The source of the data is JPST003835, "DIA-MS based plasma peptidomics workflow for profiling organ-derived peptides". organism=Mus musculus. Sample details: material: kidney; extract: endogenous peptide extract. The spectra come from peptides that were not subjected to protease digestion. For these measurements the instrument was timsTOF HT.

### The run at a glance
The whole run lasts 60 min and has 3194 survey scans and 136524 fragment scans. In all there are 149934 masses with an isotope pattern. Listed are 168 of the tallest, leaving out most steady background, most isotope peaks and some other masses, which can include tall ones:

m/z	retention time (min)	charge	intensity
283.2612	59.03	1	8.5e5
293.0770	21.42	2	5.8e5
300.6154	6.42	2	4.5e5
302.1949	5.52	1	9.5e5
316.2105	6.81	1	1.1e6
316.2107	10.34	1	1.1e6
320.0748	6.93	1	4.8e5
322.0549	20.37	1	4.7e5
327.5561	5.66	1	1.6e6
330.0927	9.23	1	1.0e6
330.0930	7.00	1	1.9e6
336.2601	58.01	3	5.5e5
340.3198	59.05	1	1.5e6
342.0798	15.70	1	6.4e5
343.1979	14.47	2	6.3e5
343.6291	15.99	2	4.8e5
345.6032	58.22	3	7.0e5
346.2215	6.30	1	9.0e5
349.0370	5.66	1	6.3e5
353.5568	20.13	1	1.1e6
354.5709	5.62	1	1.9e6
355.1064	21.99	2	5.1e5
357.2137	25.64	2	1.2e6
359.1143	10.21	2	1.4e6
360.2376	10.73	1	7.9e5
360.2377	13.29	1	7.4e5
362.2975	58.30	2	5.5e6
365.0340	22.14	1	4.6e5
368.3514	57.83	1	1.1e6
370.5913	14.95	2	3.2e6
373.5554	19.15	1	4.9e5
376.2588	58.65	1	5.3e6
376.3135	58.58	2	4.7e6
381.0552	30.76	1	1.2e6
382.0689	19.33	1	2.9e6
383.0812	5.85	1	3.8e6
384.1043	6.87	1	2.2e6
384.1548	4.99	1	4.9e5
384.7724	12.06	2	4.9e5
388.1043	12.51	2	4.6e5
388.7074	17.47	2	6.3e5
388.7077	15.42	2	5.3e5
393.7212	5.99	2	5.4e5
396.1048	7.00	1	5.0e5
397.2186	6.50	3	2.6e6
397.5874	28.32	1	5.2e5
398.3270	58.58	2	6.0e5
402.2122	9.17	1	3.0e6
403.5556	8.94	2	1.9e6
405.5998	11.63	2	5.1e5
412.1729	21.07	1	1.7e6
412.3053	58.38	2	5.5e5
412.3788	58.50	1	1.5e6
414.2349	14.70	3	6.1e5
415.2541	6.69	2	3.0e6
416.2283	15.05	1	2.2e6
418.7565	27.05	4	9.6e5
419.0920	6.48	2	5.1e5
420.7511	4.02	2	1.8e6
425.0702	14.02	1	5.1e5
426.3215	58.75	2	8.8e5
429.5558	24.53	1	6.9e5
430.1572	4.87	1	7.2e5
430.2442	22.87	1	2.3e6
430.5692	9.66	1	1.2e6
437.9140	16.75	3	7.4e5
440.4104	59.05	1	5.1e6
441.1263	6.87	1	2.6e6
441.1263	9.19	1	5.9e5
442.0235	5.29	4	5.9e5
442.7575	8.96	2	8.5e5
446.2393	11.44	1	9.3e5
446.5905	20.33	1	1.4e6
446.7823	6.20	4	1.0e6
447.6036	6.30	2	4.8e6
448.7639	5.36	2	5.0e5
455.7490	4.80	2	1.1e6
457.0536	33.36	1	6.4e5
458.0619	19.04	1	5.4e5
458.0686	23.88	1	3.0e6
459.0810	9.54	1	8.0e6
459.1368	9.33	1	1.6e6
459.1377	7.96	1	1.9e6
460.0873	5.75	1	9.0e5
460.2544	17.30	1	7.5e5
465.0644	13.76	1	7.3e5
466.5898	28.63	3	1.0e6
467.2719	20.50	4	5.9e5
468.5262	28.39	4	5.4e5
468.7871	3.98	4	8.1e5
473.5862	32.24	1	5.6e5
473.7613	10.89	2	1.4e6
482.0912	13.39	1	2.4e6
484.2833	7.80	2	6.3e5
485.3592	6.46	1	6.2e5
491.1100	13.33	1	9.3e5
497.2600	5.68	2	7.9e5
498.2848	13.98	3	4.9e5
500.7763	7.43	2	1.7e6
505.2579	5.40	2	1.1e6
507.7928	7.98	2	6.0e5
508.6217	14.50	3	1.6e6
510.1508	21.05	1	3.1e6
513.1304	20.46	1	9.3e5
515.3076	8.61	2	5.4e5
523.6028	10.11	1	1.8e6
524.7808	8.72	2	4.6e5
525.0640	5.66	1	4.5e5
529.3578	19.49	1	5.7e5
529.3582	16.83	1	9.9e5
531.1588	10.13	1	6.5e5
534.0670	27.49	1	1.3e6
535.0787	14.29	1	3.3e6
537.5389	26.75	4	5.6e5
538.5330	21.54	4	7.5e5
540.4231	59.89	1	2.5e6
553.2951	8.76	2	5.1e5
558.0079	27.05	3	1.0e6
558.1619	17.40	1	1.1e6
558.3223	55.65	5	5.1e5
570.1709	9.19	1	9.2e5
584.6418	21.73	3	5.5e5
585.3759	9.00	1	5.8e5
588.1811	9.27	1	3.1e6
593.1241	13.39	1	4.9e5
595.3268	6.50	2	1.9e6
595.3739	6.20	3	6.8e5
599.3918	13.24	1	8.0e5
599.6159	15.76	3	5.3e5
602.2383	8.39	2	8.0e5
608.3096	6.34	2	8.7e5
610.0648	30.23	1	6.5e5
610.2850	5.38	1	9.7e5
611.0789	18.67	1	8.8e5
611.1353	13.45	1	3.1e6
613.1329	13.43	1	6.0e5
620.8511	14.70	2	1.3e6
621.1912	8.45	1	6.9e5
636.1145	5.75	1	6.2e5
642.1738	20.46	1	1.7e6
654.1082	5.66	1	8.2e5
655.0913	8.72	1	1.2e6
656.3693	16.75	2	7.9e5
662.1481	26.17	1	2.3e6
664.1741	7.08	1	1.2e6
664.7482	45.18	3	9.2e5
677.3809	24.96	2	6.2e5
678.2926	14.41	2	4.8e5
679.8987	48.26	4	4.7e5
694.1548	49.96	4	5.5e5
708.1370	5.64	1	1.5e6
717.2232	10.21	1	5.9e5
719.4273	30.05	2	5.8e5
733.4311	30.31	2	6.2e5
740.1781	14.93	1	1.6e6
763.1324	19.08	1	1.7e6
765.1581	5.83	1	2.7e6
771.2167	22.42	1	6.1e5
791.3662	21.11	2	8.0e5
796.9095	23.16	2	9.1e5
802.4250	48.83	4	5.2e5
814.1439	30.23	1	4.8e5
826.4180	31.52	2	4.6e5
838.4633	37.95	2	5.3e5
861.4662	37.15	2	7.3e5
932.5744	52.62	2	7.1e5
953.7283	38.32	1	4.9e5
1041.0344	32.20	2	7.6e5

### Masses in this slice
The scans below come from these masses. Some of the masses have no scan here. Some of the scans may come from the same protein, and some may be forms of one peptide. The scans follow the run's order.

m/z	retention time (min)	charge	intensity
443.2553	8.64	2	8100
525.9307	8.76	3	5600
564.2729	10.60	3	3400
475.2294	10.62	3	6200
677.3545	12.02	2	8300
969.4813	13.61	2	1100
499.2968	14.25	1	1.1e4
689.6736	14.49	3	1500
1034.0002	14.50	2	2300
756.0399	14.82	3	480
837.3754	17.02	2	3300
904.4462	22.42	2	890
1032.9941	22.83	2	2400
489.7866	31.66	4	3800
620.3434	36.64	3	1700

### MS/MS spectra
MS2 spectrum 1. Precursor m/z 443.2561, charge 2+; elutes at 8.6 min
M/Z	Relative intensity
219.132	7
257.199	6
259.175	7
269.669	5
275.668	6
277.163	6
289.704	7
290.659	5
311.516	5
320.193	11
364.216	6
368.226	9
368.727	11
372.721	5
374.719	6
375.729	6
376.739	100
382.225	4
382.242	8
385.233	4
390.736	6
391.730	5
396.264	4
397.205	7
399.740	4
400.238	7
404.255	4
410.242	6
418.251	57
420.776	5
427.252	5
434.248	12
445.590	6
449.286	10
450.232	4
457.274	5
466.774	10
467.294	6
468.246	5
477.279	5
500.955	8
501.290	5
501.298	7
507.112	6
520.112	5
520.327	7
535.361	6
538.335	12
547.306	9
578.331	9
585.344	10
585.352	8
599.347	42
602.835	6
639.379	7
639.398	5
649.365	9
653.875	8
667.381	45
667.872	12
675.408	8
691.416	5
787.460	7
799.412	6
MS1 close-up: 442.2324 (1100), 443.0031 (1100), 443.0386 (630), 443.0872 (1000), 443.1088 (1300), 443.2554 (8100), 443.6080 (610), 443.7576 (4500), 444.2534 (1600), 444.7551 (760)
Putative peptide: [-17.0265]-QVKKAELS
Estimated confidence: 95%
From: Solute carrier family 22 member 2 (Slc22a2, O70577)
Peak labels: b6 667.381 | prec-H2O^2 434.248 | b5 538.335 | b4-H2O 449.286 | b6-H2O 649.365 | y5 547.306 | y6 675.408 | b5-H2O 520.327 | y2 219.132 | a6 639.379 | b4 467.294 | b7^2 390.736 | internal KKAE 457.274 | b5^2 269.669 | b7-NH3^2 382.225

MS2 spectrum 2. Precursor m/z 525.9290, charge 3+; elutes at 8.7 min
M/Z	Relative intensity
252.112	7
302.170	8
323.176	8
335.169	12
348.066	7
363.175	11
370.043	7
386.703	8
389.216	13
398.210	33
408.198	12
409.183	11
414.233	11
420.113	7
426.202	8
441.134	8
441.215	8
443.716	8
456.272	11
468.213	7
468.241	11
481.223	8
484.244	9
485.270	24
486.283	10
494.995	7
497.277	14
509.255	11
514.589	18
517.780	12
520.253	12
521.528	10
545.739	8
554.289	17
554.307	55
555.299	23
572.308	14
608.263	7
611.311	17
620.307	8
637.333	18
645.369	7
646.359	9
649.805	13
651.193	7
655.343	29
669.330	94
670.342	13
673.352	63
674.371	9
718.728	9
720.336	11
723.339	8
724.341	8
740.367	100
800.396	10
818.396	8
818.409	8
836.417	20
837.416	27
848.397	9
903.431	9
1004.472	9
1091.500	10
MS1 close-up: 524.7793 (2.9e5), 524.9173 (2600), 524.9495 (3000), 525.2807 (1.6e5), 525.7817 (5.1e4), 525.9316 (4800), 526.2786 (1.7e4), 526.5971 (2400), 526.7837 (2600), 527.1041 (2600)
Putative peptide: KLGDASTYADGVHNK
Estimated confidence: 99%
From: Apolipoprotein A-IV (Apoa4, P06728)
Peak labels: y7 740.367 | y6 669.330 | b7 673.352 | y5 554.307 | y3 398.210 | b7-H2O 655.343 | b5 485.270 | b8 836.417 | b6-H2O 554.289 | y4 497.277 | b6 572.308 | b13-NH3^2 649.805 | prec-NH3^3 520.253 | internal GVHN 408.198 | y6^2 335.169 | b4 414.233 | b5-NH3 468.241 | internal DGVH 409.183 | y10 1091.500 | y9 1004.472 | y8 903.431 | b8-H2O 818.409 | y14^2 724.341 | y7-NH3 723.339

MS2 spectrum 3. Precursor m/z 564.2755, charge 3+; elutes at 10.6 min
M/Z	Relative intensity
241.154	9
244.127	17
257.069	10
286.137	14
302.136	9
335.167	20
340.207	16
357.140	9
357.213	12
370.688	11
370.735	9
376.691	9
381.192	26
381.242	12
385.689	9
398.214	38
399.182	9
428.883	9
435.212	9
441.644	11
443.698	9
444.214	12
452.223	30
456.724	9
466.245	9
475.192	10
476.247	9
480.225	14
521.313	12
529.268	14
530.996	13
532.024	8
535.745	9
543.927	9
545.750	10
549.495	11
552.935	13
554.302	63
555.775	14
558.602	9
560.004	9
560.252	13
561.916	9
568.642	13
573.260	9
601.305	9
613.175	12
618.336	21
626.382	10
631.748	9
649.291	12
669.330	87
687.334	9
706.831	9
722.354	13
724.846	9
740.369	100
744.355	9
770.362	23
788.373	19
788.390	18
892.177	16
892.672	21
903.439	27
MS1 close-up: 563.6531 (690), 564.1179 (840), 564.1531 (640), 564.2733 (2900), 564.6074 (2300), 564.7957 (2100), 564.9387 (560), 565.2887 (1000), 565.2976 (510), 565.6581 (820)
Relative to scan 2, the neutral mass is about 115.04 Da heavier. The peaks in common include that scan's y3, y5, y6, y6^2, y7 and y8. Moved by the same mass: scan 2's b4 to 529.268 (b5 here), b6 to 687.334 (b7 here), b7 to 788.373 (b8 here).
Putative peptide: DKLGDASTYADGVHNK
Estimated confidence: 99%
From: Apolipoprotein A-IV (Apoa4, P06728)
Peak labels: y7 740.369 | y6 669.330 | y5 554.302 | y3 398.214 | y8^2 452.223 | y8 903.439 | y3-NH3 381.192 | b8-H2O 770.362 | y6^2 335.167 | b8 788.373 | y15^2 788.390 | b2 244.127 | b5 529.268 | internal LGD 286.137 | y7-H2O 722.354 | b11-H2O^2 560.252 | b3 357.213 | y7^2 370.688 | b8-H2O^2 385.689 | y11-NH3^2 573.260 | b14-H2O^2 706.831 | prec-NH3^3 558.602 | y8-NH3^2 443.698 | b7 687.334

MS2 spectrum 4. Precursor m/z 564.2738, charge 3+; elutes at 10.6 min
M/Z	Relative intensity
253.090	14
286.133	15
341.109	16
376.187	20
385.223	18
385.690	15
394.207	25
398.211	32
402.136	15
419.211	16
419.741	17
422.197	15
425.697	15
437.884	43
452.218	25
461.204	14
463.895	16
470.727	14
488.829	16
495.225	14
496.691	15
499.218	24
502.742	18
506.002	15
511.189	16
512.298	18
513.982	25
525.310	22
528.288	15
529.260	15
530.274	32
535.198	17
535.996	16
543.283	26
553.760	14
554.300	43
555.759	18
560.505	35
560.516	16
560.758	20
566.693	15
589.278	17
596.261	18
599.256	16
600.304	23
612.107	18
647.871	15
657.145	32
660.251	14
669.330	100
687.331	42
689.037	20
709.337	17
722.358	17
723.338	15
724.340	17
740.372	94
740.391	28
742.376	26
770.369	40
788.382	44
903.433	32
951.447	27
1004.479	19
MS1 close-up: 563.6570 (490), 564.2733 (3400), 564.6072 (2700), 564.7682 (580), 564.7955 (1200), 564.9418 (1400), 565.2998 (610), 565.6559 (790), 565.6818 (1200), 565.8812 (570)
Same precursor as scan 3 and at about the same time. The peaks in common include that scan's b7, b8, y3, y5, y6, y7, y8 and y8^2.
Putative peptide: DKLGDASTYADGVHNK
Estimated confidence: 99%
From: Apolipoprotein A-IV (Apoa4, P06728)
Peak labels: y6 669.330 | y7 740.372 | b8 788.382 | y5 554.300 | b7 687.331 | b8-H2O 770.369 | y3 398.211 | y8 903.433 | b9 951.447 | y8^2 452.218 | b6 600.304 | y9 1004.479 | y9^2 502.742 | y7-H2O 722.358 | y14^2 724.340 | y7-NH3 723.338 | b8-H2O^2 385.690 | b5 529.260

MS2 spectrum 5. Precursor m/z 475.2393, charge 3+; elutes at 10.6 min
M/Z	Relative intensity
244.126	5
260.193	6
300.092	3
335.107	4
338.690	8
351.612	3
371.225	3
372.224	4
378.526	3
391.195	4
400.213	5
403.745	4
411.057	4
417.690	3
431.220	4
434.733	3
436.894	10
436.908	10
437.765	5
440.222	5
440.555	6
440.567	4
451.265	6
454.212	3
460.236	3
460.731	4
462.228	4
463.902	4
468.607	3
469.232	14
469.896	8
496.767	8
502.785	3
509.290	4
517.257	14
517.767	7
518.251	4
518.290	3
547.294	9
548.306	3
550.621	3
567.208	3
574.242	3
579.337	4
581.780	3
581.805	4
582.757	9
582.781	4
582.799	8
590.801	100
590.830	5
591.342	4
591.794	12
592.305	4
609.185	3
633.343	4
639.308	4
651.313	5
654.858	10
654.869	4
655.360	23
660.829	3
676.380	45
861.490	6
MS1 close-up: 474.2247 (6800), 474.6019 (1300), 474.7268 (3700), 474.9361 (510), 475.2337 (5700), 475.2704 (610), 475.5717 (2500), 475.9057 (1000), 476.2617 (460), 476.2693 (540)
Putative peptide: DKFNRNMEELK
Estimated confidence: 99%
From: Apolipoprotein A-IV (Apoa4, P06728)
Peak labels: y9^2 590.801 | prec-H2O^3 469.232 | y8^2 517.257 | y10^3 436.894 | b9^2 582.757 | y2 260.193 | b2 244.126 | b10^2 639.308 | b3 391.195 | b9-NH3^2 574.242 | y9-H2O^2 581.780 | y4 518.290 | y3-H2O 371.225 | y7^2 460.236

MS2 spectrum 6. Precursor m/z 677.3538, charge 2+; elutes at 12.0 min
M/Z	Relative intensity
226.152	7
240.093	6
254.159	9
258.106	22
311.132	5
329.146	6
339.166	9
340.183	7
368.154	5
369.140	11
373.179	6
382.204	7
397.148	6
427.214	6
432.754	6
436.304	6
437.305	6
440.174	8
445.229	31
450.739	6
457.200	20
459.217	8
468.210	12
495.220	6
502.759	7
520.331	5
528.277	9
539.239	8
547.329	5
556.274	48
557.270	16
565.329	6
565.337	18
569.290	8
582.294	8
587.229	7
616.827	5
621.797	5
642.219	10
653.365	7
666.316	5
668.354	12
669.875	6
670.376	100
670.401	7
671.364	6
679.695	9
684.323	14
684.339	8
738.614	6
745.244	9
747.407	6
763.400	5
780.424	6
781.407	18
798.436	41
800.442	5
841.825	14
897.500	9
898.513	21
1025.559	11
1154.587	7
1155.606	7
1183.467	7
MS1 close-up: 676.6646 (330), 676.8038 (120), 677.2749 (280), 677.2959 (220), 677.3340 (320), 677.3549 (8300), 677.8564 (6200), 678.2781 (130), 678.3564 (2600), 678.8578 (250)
Putative peptide: AQEQVQPKPLES
Estimated confidence: 99%
From: Apolipoprotein A-IV (Apoa4, P06728)
Peak labels: y6 670.376 | b5 556.274 | y7 798.436 | y4 445.229 | internal QE 258.106 | b4 457.200 | y7-NH3 781.407 | internal PKPLE 565.337 | b6 684.323 | prec-H2O^2 668.354 | y9 1025.559 | a5 528.277 | y8 897.500 | b5-NH3 539.239 | b4-NH3 440.174 | y10-NH3^2 569.290 | internal PLE 340.183 | y10 1154.587 | y7-H2O 780.424 | b3 329.146 | y4-H2O 427.214 | b3-H2O 311.132 | b6-H2O 666.316

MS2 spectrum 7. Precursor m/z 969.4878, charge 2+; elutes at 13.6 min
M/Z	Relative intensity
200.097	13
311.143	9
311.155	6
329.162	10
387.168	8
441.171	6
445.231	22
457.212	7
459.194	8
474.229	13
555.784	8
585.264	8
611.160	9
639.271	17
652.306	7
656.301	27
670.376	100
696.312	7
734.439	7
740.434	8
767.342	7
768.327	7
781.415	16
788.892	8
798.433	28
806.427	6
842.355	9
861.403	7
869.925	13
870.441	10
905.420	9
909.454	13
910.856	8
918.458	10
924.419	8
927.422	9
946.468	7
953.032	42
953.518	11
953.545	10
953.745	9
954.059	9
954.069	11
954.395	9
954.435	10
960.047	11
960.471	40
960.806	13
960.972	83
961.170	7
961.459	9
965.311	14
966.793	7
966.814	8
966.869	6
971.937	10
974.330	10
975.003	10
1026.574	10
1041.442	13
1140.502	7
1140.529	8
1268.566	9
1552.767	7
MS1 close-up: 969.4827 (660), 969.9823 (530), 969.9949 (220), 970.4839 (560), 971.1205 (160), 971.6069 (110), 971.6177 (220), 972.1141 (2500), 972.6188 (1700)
Against scan 6, this peptide measures about 584.27 Da heavier. Recurring here: that scan's y4, y6 and y7. Moved by the same mass: that scan's b5 to 1140.529 (b10 here), b6 to 1268.566 (b11 here).
Putative peptide: QAQEQAQEQVQPKPLES
Estimated confidence: 99%
From: Apolipoprotein A-IV (Apoa4, P06728)
Peak labels: y6 670.376 | prec-NH3^2 960.972 | prec-H2O^2 960.471 | y7 798.433 | b6 656.301 | y4 445.231 | b6-NH3 639.271 | y7-NH3 781.415 | b9 1041.442 | y15^2 869.925 | b11 1268.566 | b10 1140.529 | b5 585.264 | b4 457.212 | b7-NH3 767.342

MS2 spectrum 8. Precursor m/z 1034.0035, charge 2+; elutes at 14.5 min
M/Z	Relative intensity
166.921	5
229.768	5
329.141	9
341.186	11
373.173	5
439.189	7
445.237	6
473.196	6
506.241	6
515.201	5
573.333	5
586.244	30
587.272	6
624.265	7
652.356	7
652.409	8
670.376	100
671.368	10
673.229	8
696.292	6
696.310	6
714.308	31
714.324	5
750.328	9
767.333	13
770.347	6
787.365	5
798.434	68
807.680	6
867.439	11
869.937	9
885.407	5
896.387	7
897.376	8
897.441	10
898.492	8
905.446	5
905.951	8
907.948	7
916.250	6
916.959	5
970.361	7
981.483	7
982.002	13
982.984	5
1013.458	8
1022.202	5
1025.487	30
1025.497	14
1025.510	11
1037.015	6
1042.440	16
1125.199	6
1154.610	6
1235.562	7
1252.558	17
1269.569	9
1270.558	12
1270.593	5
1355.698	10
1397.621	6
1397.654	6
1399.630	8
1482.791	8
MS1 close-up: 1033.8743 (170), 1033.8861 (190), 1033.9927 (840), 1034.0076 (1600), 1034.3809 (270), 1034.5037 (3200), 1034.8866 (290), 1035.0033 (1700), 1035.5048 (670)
Against scan 7, the neutral mass is about 129.03 Da heavier. Recurring here: scan 7's y4, y6, y7 and y15^2. Shifted by that mass: that scan's b4 to 586.244 (b5 here), b5 to 714.308 (b6 here), b10 to 1269.569 (b11 here), b11 to 1397.621 (b12 here).
Putative peptide: EQAQEQAQEQVQPKPLES
Estimated confidence: 99%
From: Apolipoprotein A-IV (Apoa4, P06728)
Peak labels: y6 670.376 | y7 798.434 | b6 714.308 | b5 586.244 | prec-NH3^2 1025.487 | b11-NH3 1252.558 | b9 1042.440 | b7-H2O 767.333 | b3 329.141 | b11 1269.569 | y15^2 869.937 | y16^2 isotope 905.951 | b17^2 981.483 | y6-H2O 652.356 | b4-H2O 439.189 | b16-H2O^2 907.948 | b8-NH3 896.387 | b6-H2O 696.292 | y4 445.237 | b12 1397.621 | y10 1154.610 | b16^2 916.959 | y5 573.333 | y16^2 905.446

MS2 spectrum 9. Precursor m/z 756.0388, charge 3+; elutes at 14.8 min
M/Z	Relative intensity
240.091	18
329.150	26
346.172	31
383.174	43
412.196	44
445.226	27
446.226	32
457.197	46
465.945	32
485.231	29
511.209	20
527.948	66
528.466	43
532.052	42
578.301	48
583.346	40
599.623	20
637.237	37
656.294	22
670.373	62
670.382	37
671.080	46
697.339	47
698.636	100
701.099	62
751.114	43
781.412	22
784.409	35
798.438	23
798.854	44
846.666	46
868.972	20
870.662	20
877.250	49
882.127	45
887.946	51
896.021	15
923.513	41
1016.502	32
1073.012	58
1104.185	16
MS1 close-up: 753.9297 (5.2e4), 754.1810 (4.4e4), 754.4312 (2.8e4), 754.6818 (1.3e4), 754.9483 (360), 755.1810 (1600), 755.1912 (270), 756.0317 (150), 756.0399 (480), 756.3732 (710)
Relative to scan 8, the neutral mass is about 199.10 Da heavier. Recurring here: that scan's y4, y6 and y7. Shifted by that mass, divided by the ion's charge: scan 8's b16^2 to 1016.502 (b18^2 here).
Putative peptide: AQEQAQEQAQEQVQPKPLES
Estimated confidence: 90%
From: Apolipoprotein A-IV (Apoa4, P06728)
Peak labels: y6 670.373 | b4 457.197 | b18^2 1016.502 | y4 445.226 | y7 798.438 | b6 656.294 | y7-NH3 781.412 | b5-NH3 511.209

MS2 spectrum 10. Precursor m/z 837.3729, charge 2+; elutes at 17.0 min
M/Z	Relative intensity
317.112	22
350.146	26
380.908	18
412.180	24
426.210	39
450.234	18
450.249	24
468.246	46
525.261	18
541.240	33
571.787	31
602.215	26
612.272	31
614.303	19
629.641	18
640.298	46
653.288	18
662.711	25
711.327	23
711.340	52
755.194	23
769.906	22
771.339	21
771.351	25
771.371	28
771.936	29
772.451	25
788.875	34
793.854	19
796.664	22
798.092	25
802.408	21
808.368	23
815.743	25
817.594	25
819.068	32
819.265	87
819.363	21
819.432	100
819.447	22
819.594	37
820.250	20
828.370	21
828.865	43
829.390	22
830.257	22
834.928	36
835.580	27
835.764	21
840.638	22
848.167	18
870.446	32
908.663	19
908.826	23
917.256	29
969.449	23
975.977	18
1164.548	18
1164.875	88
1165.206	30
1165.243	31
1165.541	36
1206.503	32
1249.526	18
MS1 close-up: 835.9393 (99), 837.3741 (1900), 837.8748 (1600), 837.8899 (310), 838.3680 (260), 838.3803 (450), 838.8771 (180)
Putative peptide: [-17.0265]-QDKLGDASTYADGVHN
Estimated confidence: 99%
From: Apolipoprotein A-IV (Apoa4, P06728)
Peak labels: b4 468.246 | b6 640.298 | prec-NH3^2 828.865 | y4 426.210 | y5 541.240 | y12 1206.503 | y6 612.272 | b15^2 771.351 | b7 711.327 | prec-H2O^2 828.370 | b4-H2O 450.234 | b13^2 653.288 | b5 525.261

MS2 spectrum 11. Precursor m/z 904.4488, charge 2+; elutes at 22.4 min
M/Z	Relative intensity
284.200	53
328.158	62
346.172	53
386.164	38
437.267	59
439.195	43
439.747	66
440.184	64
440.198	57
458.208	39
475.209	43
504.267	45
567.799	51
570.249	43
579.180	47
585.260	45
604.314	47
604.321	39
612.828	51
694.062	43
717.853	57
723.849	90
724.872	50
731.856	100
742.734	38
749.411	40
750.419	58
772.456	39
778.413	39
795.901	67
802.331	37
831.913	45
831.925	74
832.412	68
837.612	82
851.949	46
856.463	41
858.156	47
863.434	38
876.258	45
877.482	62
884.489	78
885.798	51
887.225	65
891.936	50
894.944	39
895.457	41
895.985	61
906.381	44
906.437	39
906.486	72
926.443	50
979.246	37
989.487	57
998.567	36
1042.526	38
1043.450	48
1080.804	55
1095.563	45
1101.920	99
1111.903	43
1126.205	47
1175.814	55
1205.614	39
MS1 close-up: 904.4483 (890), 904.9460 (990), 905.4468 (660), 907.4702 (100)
Putative peptide: LPLPEQAQEQAQEQAQ
Estimated confidence: 90%
From: Apolipoprotein A-IV (Apoa4, P06728)
Peak labels: b8 877.482 | b9-NH3 989.487 | y3 346.172 | y5-H2O 585.260 | y4 475.209 | b7 749.411 | b11 1205.614

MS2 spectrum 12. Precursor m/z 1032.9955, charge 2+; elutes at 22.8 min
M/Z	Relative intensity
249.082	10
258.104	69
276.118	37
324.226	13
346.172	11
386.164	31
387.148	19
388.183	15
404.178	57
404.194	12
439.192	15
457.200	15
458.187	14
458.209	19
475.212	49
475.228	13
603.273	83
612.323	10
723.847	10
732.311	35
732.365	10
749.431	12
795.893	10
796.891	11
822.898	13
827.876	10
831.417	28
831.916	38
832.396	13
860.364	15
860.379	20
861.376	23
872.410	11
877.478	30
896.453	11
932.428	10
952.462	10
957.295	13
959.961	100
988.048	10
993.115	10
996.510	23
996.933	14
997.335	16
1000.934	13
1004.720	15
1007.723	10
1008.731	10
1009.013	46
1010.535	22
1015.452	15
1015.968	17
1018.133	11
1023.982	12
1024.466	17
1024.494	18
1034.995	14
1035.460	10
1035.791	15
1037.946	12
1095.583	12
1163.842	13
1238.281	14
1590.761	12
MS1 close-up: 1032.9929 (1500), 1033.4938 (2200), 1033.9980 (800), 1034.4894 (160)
Against scan 11, the neutral mass is about 257.09 Da heavier. Shared peaks include scan 11's b8. Shifted by that mass: scan 11's y3 to 603.273 (y5 here), y4 to 732.311 (y6 here).
Putative peptide: LPLPEQAQEQAQEQAQEQ
Estimated confidence: 99%
From: Apolipoprotein A-IV (Apoa4, P06728)
Peak labels: y5 603.273 | y2-H2O 258.104 | y3 404.178 | y4 475.212 | y2 276.118 | y6 732.311 | y3-H2O 386.164 | b8 877.478 | y7 860.379 | y3-NH3 387.148 | prec-NH3^2 1024.494 | y4-H2O 457.200 | y4-NH3 458.187 | b3 324.226 | b7 749.431 | prec-H2O^2 1023.982 | b14 1590.761

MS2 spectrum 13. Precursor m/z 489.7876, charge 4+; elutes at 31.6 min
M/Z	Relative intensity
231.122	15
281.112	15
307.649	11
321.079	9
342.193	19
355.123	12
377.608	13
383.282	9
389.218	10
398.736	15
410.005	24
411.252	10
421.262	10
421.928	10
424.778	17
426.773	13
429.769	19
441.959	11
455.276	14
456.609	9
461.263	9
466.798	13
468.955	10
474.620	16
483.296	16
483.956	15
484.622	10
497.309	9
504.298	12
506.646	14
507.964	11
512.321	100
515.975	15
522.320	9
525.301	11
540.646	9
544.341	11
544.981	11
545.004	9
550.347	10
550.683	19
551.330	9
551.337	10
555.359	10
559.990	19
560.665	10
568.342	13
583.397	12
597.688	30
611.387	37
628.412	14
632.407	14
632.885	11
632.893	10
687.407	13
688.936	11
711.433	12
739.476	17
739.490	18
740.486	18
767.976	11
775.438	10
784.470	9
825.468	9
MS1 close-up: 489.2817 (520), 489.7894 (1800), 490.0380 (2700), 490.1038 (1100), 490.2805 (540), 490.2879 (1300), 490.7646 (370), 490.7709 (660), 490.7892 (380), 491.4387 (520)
Putative peptide: RLLEVKHMKKWILDF
Estimated confidence: 99%
From: Lysosomal Pro-X carboxypeptidase (Prcp, Q7TMR0)
Peak labels: b4 512.321 | b5 611.387 | b14^3 597.688 | b7-H2O^2 429.769 | b6 739.476 | y2 281.112 | b11^3 483.956 | b9^2 568.342 | a5 583.397 | b8^2 504.298 | b10^3 421.928 | b3 383.282

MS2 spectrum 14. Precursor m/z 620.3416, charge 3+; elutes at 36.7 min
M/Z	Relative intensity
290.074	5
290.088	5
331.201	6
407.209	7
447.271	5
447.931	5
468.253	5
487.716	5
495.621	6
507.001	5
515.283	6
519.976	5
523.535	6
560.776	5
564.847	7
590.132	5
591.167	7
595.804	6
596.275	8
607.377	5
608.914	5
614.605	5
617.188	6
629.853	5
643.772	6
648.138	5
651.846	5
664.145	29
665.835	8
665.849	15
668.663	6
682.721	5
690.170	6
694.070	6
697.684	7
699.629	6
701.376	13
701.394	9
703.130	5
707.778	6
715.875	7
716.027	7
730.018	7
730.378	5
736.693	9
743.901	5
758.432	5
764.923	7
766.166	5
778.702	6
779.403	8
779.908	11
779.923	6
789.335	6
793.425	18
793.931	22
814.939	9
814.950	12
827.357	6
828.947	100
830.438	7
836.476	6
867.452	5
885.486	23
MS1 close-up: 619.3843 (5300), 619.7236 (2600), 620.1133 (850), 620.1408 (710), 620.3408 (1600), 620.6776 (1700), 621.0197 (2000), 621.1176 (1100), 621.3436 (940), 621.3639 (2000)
Putative peptide: AWFRMKYPHIVVGALA
Estimated confidence: 90%
From: Lysosomal Pro-X carboxypeptidase (Prcp, Q7TMR0)
Peak labels: b14^2 828.947 | b15^2 885.486 | b13^2 isotope 793.931 | b13^2 793.425 | b10^2 665.849 | b12^2 764.923 | y4 331.201 | internal PHIV 447.271

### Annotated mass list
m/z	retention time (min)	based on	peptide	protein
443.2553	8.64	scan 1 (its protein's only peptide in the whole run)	[-17.0265]-QVKKAELS	Slc22a2 (rests on one peptide)
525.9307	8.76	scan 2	KLGDASTYADGVHNK	Apoa4
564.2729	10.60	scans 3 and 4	DKLGDASTYADGVHNK	Apoa4
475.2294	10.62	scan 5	DKFNRNMEELK	Apoa4
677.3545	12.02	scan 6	AQEQVQPKPLES	Apoa4
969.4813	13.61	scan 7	QAQEQAQEQVQPKPLES	Apoa4
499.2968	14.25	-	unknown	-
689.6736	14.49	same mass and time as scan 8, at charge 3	EQAQEQAQEQVQPKPLES	Apoa4
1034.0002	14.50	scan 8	EQAQEQAQEQVQPKPLES	Apoa4
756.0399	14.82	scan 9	AQEQAQEQAQEQVQPKPLES	Apoa4
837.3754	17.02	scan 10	[-17.0265]-QDKLGDASTYADGVHN	Apoa4
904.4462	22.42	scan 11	LPLPEQAQEQAQEQAQ	Apoa4
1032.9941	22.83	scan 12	LPLPEQAQEQAQEQAQEQ	Apoa4
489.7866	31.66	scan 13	RLLEVKHMKKWILDF	Prcp
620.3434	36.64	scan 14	AWFRMKYPHIVVGALA	Prcp

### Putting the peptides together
- Scans 2, 3, 4, 5, 6, 7, 8, 9, 10, 11 and 12: 10 peptides of Apolipoprotein A-IV (Apoa4, P06728). These scans cover residues 63-79, 188-198 and 370-395 of its 395 residues.
- Scans 13 and 14: 2 peptides of Lysosomal Pro-X carboxypeptidase (Prcp, Q7TMR0). These scans cover residues 184-199 and 472-486 of its 491 residues.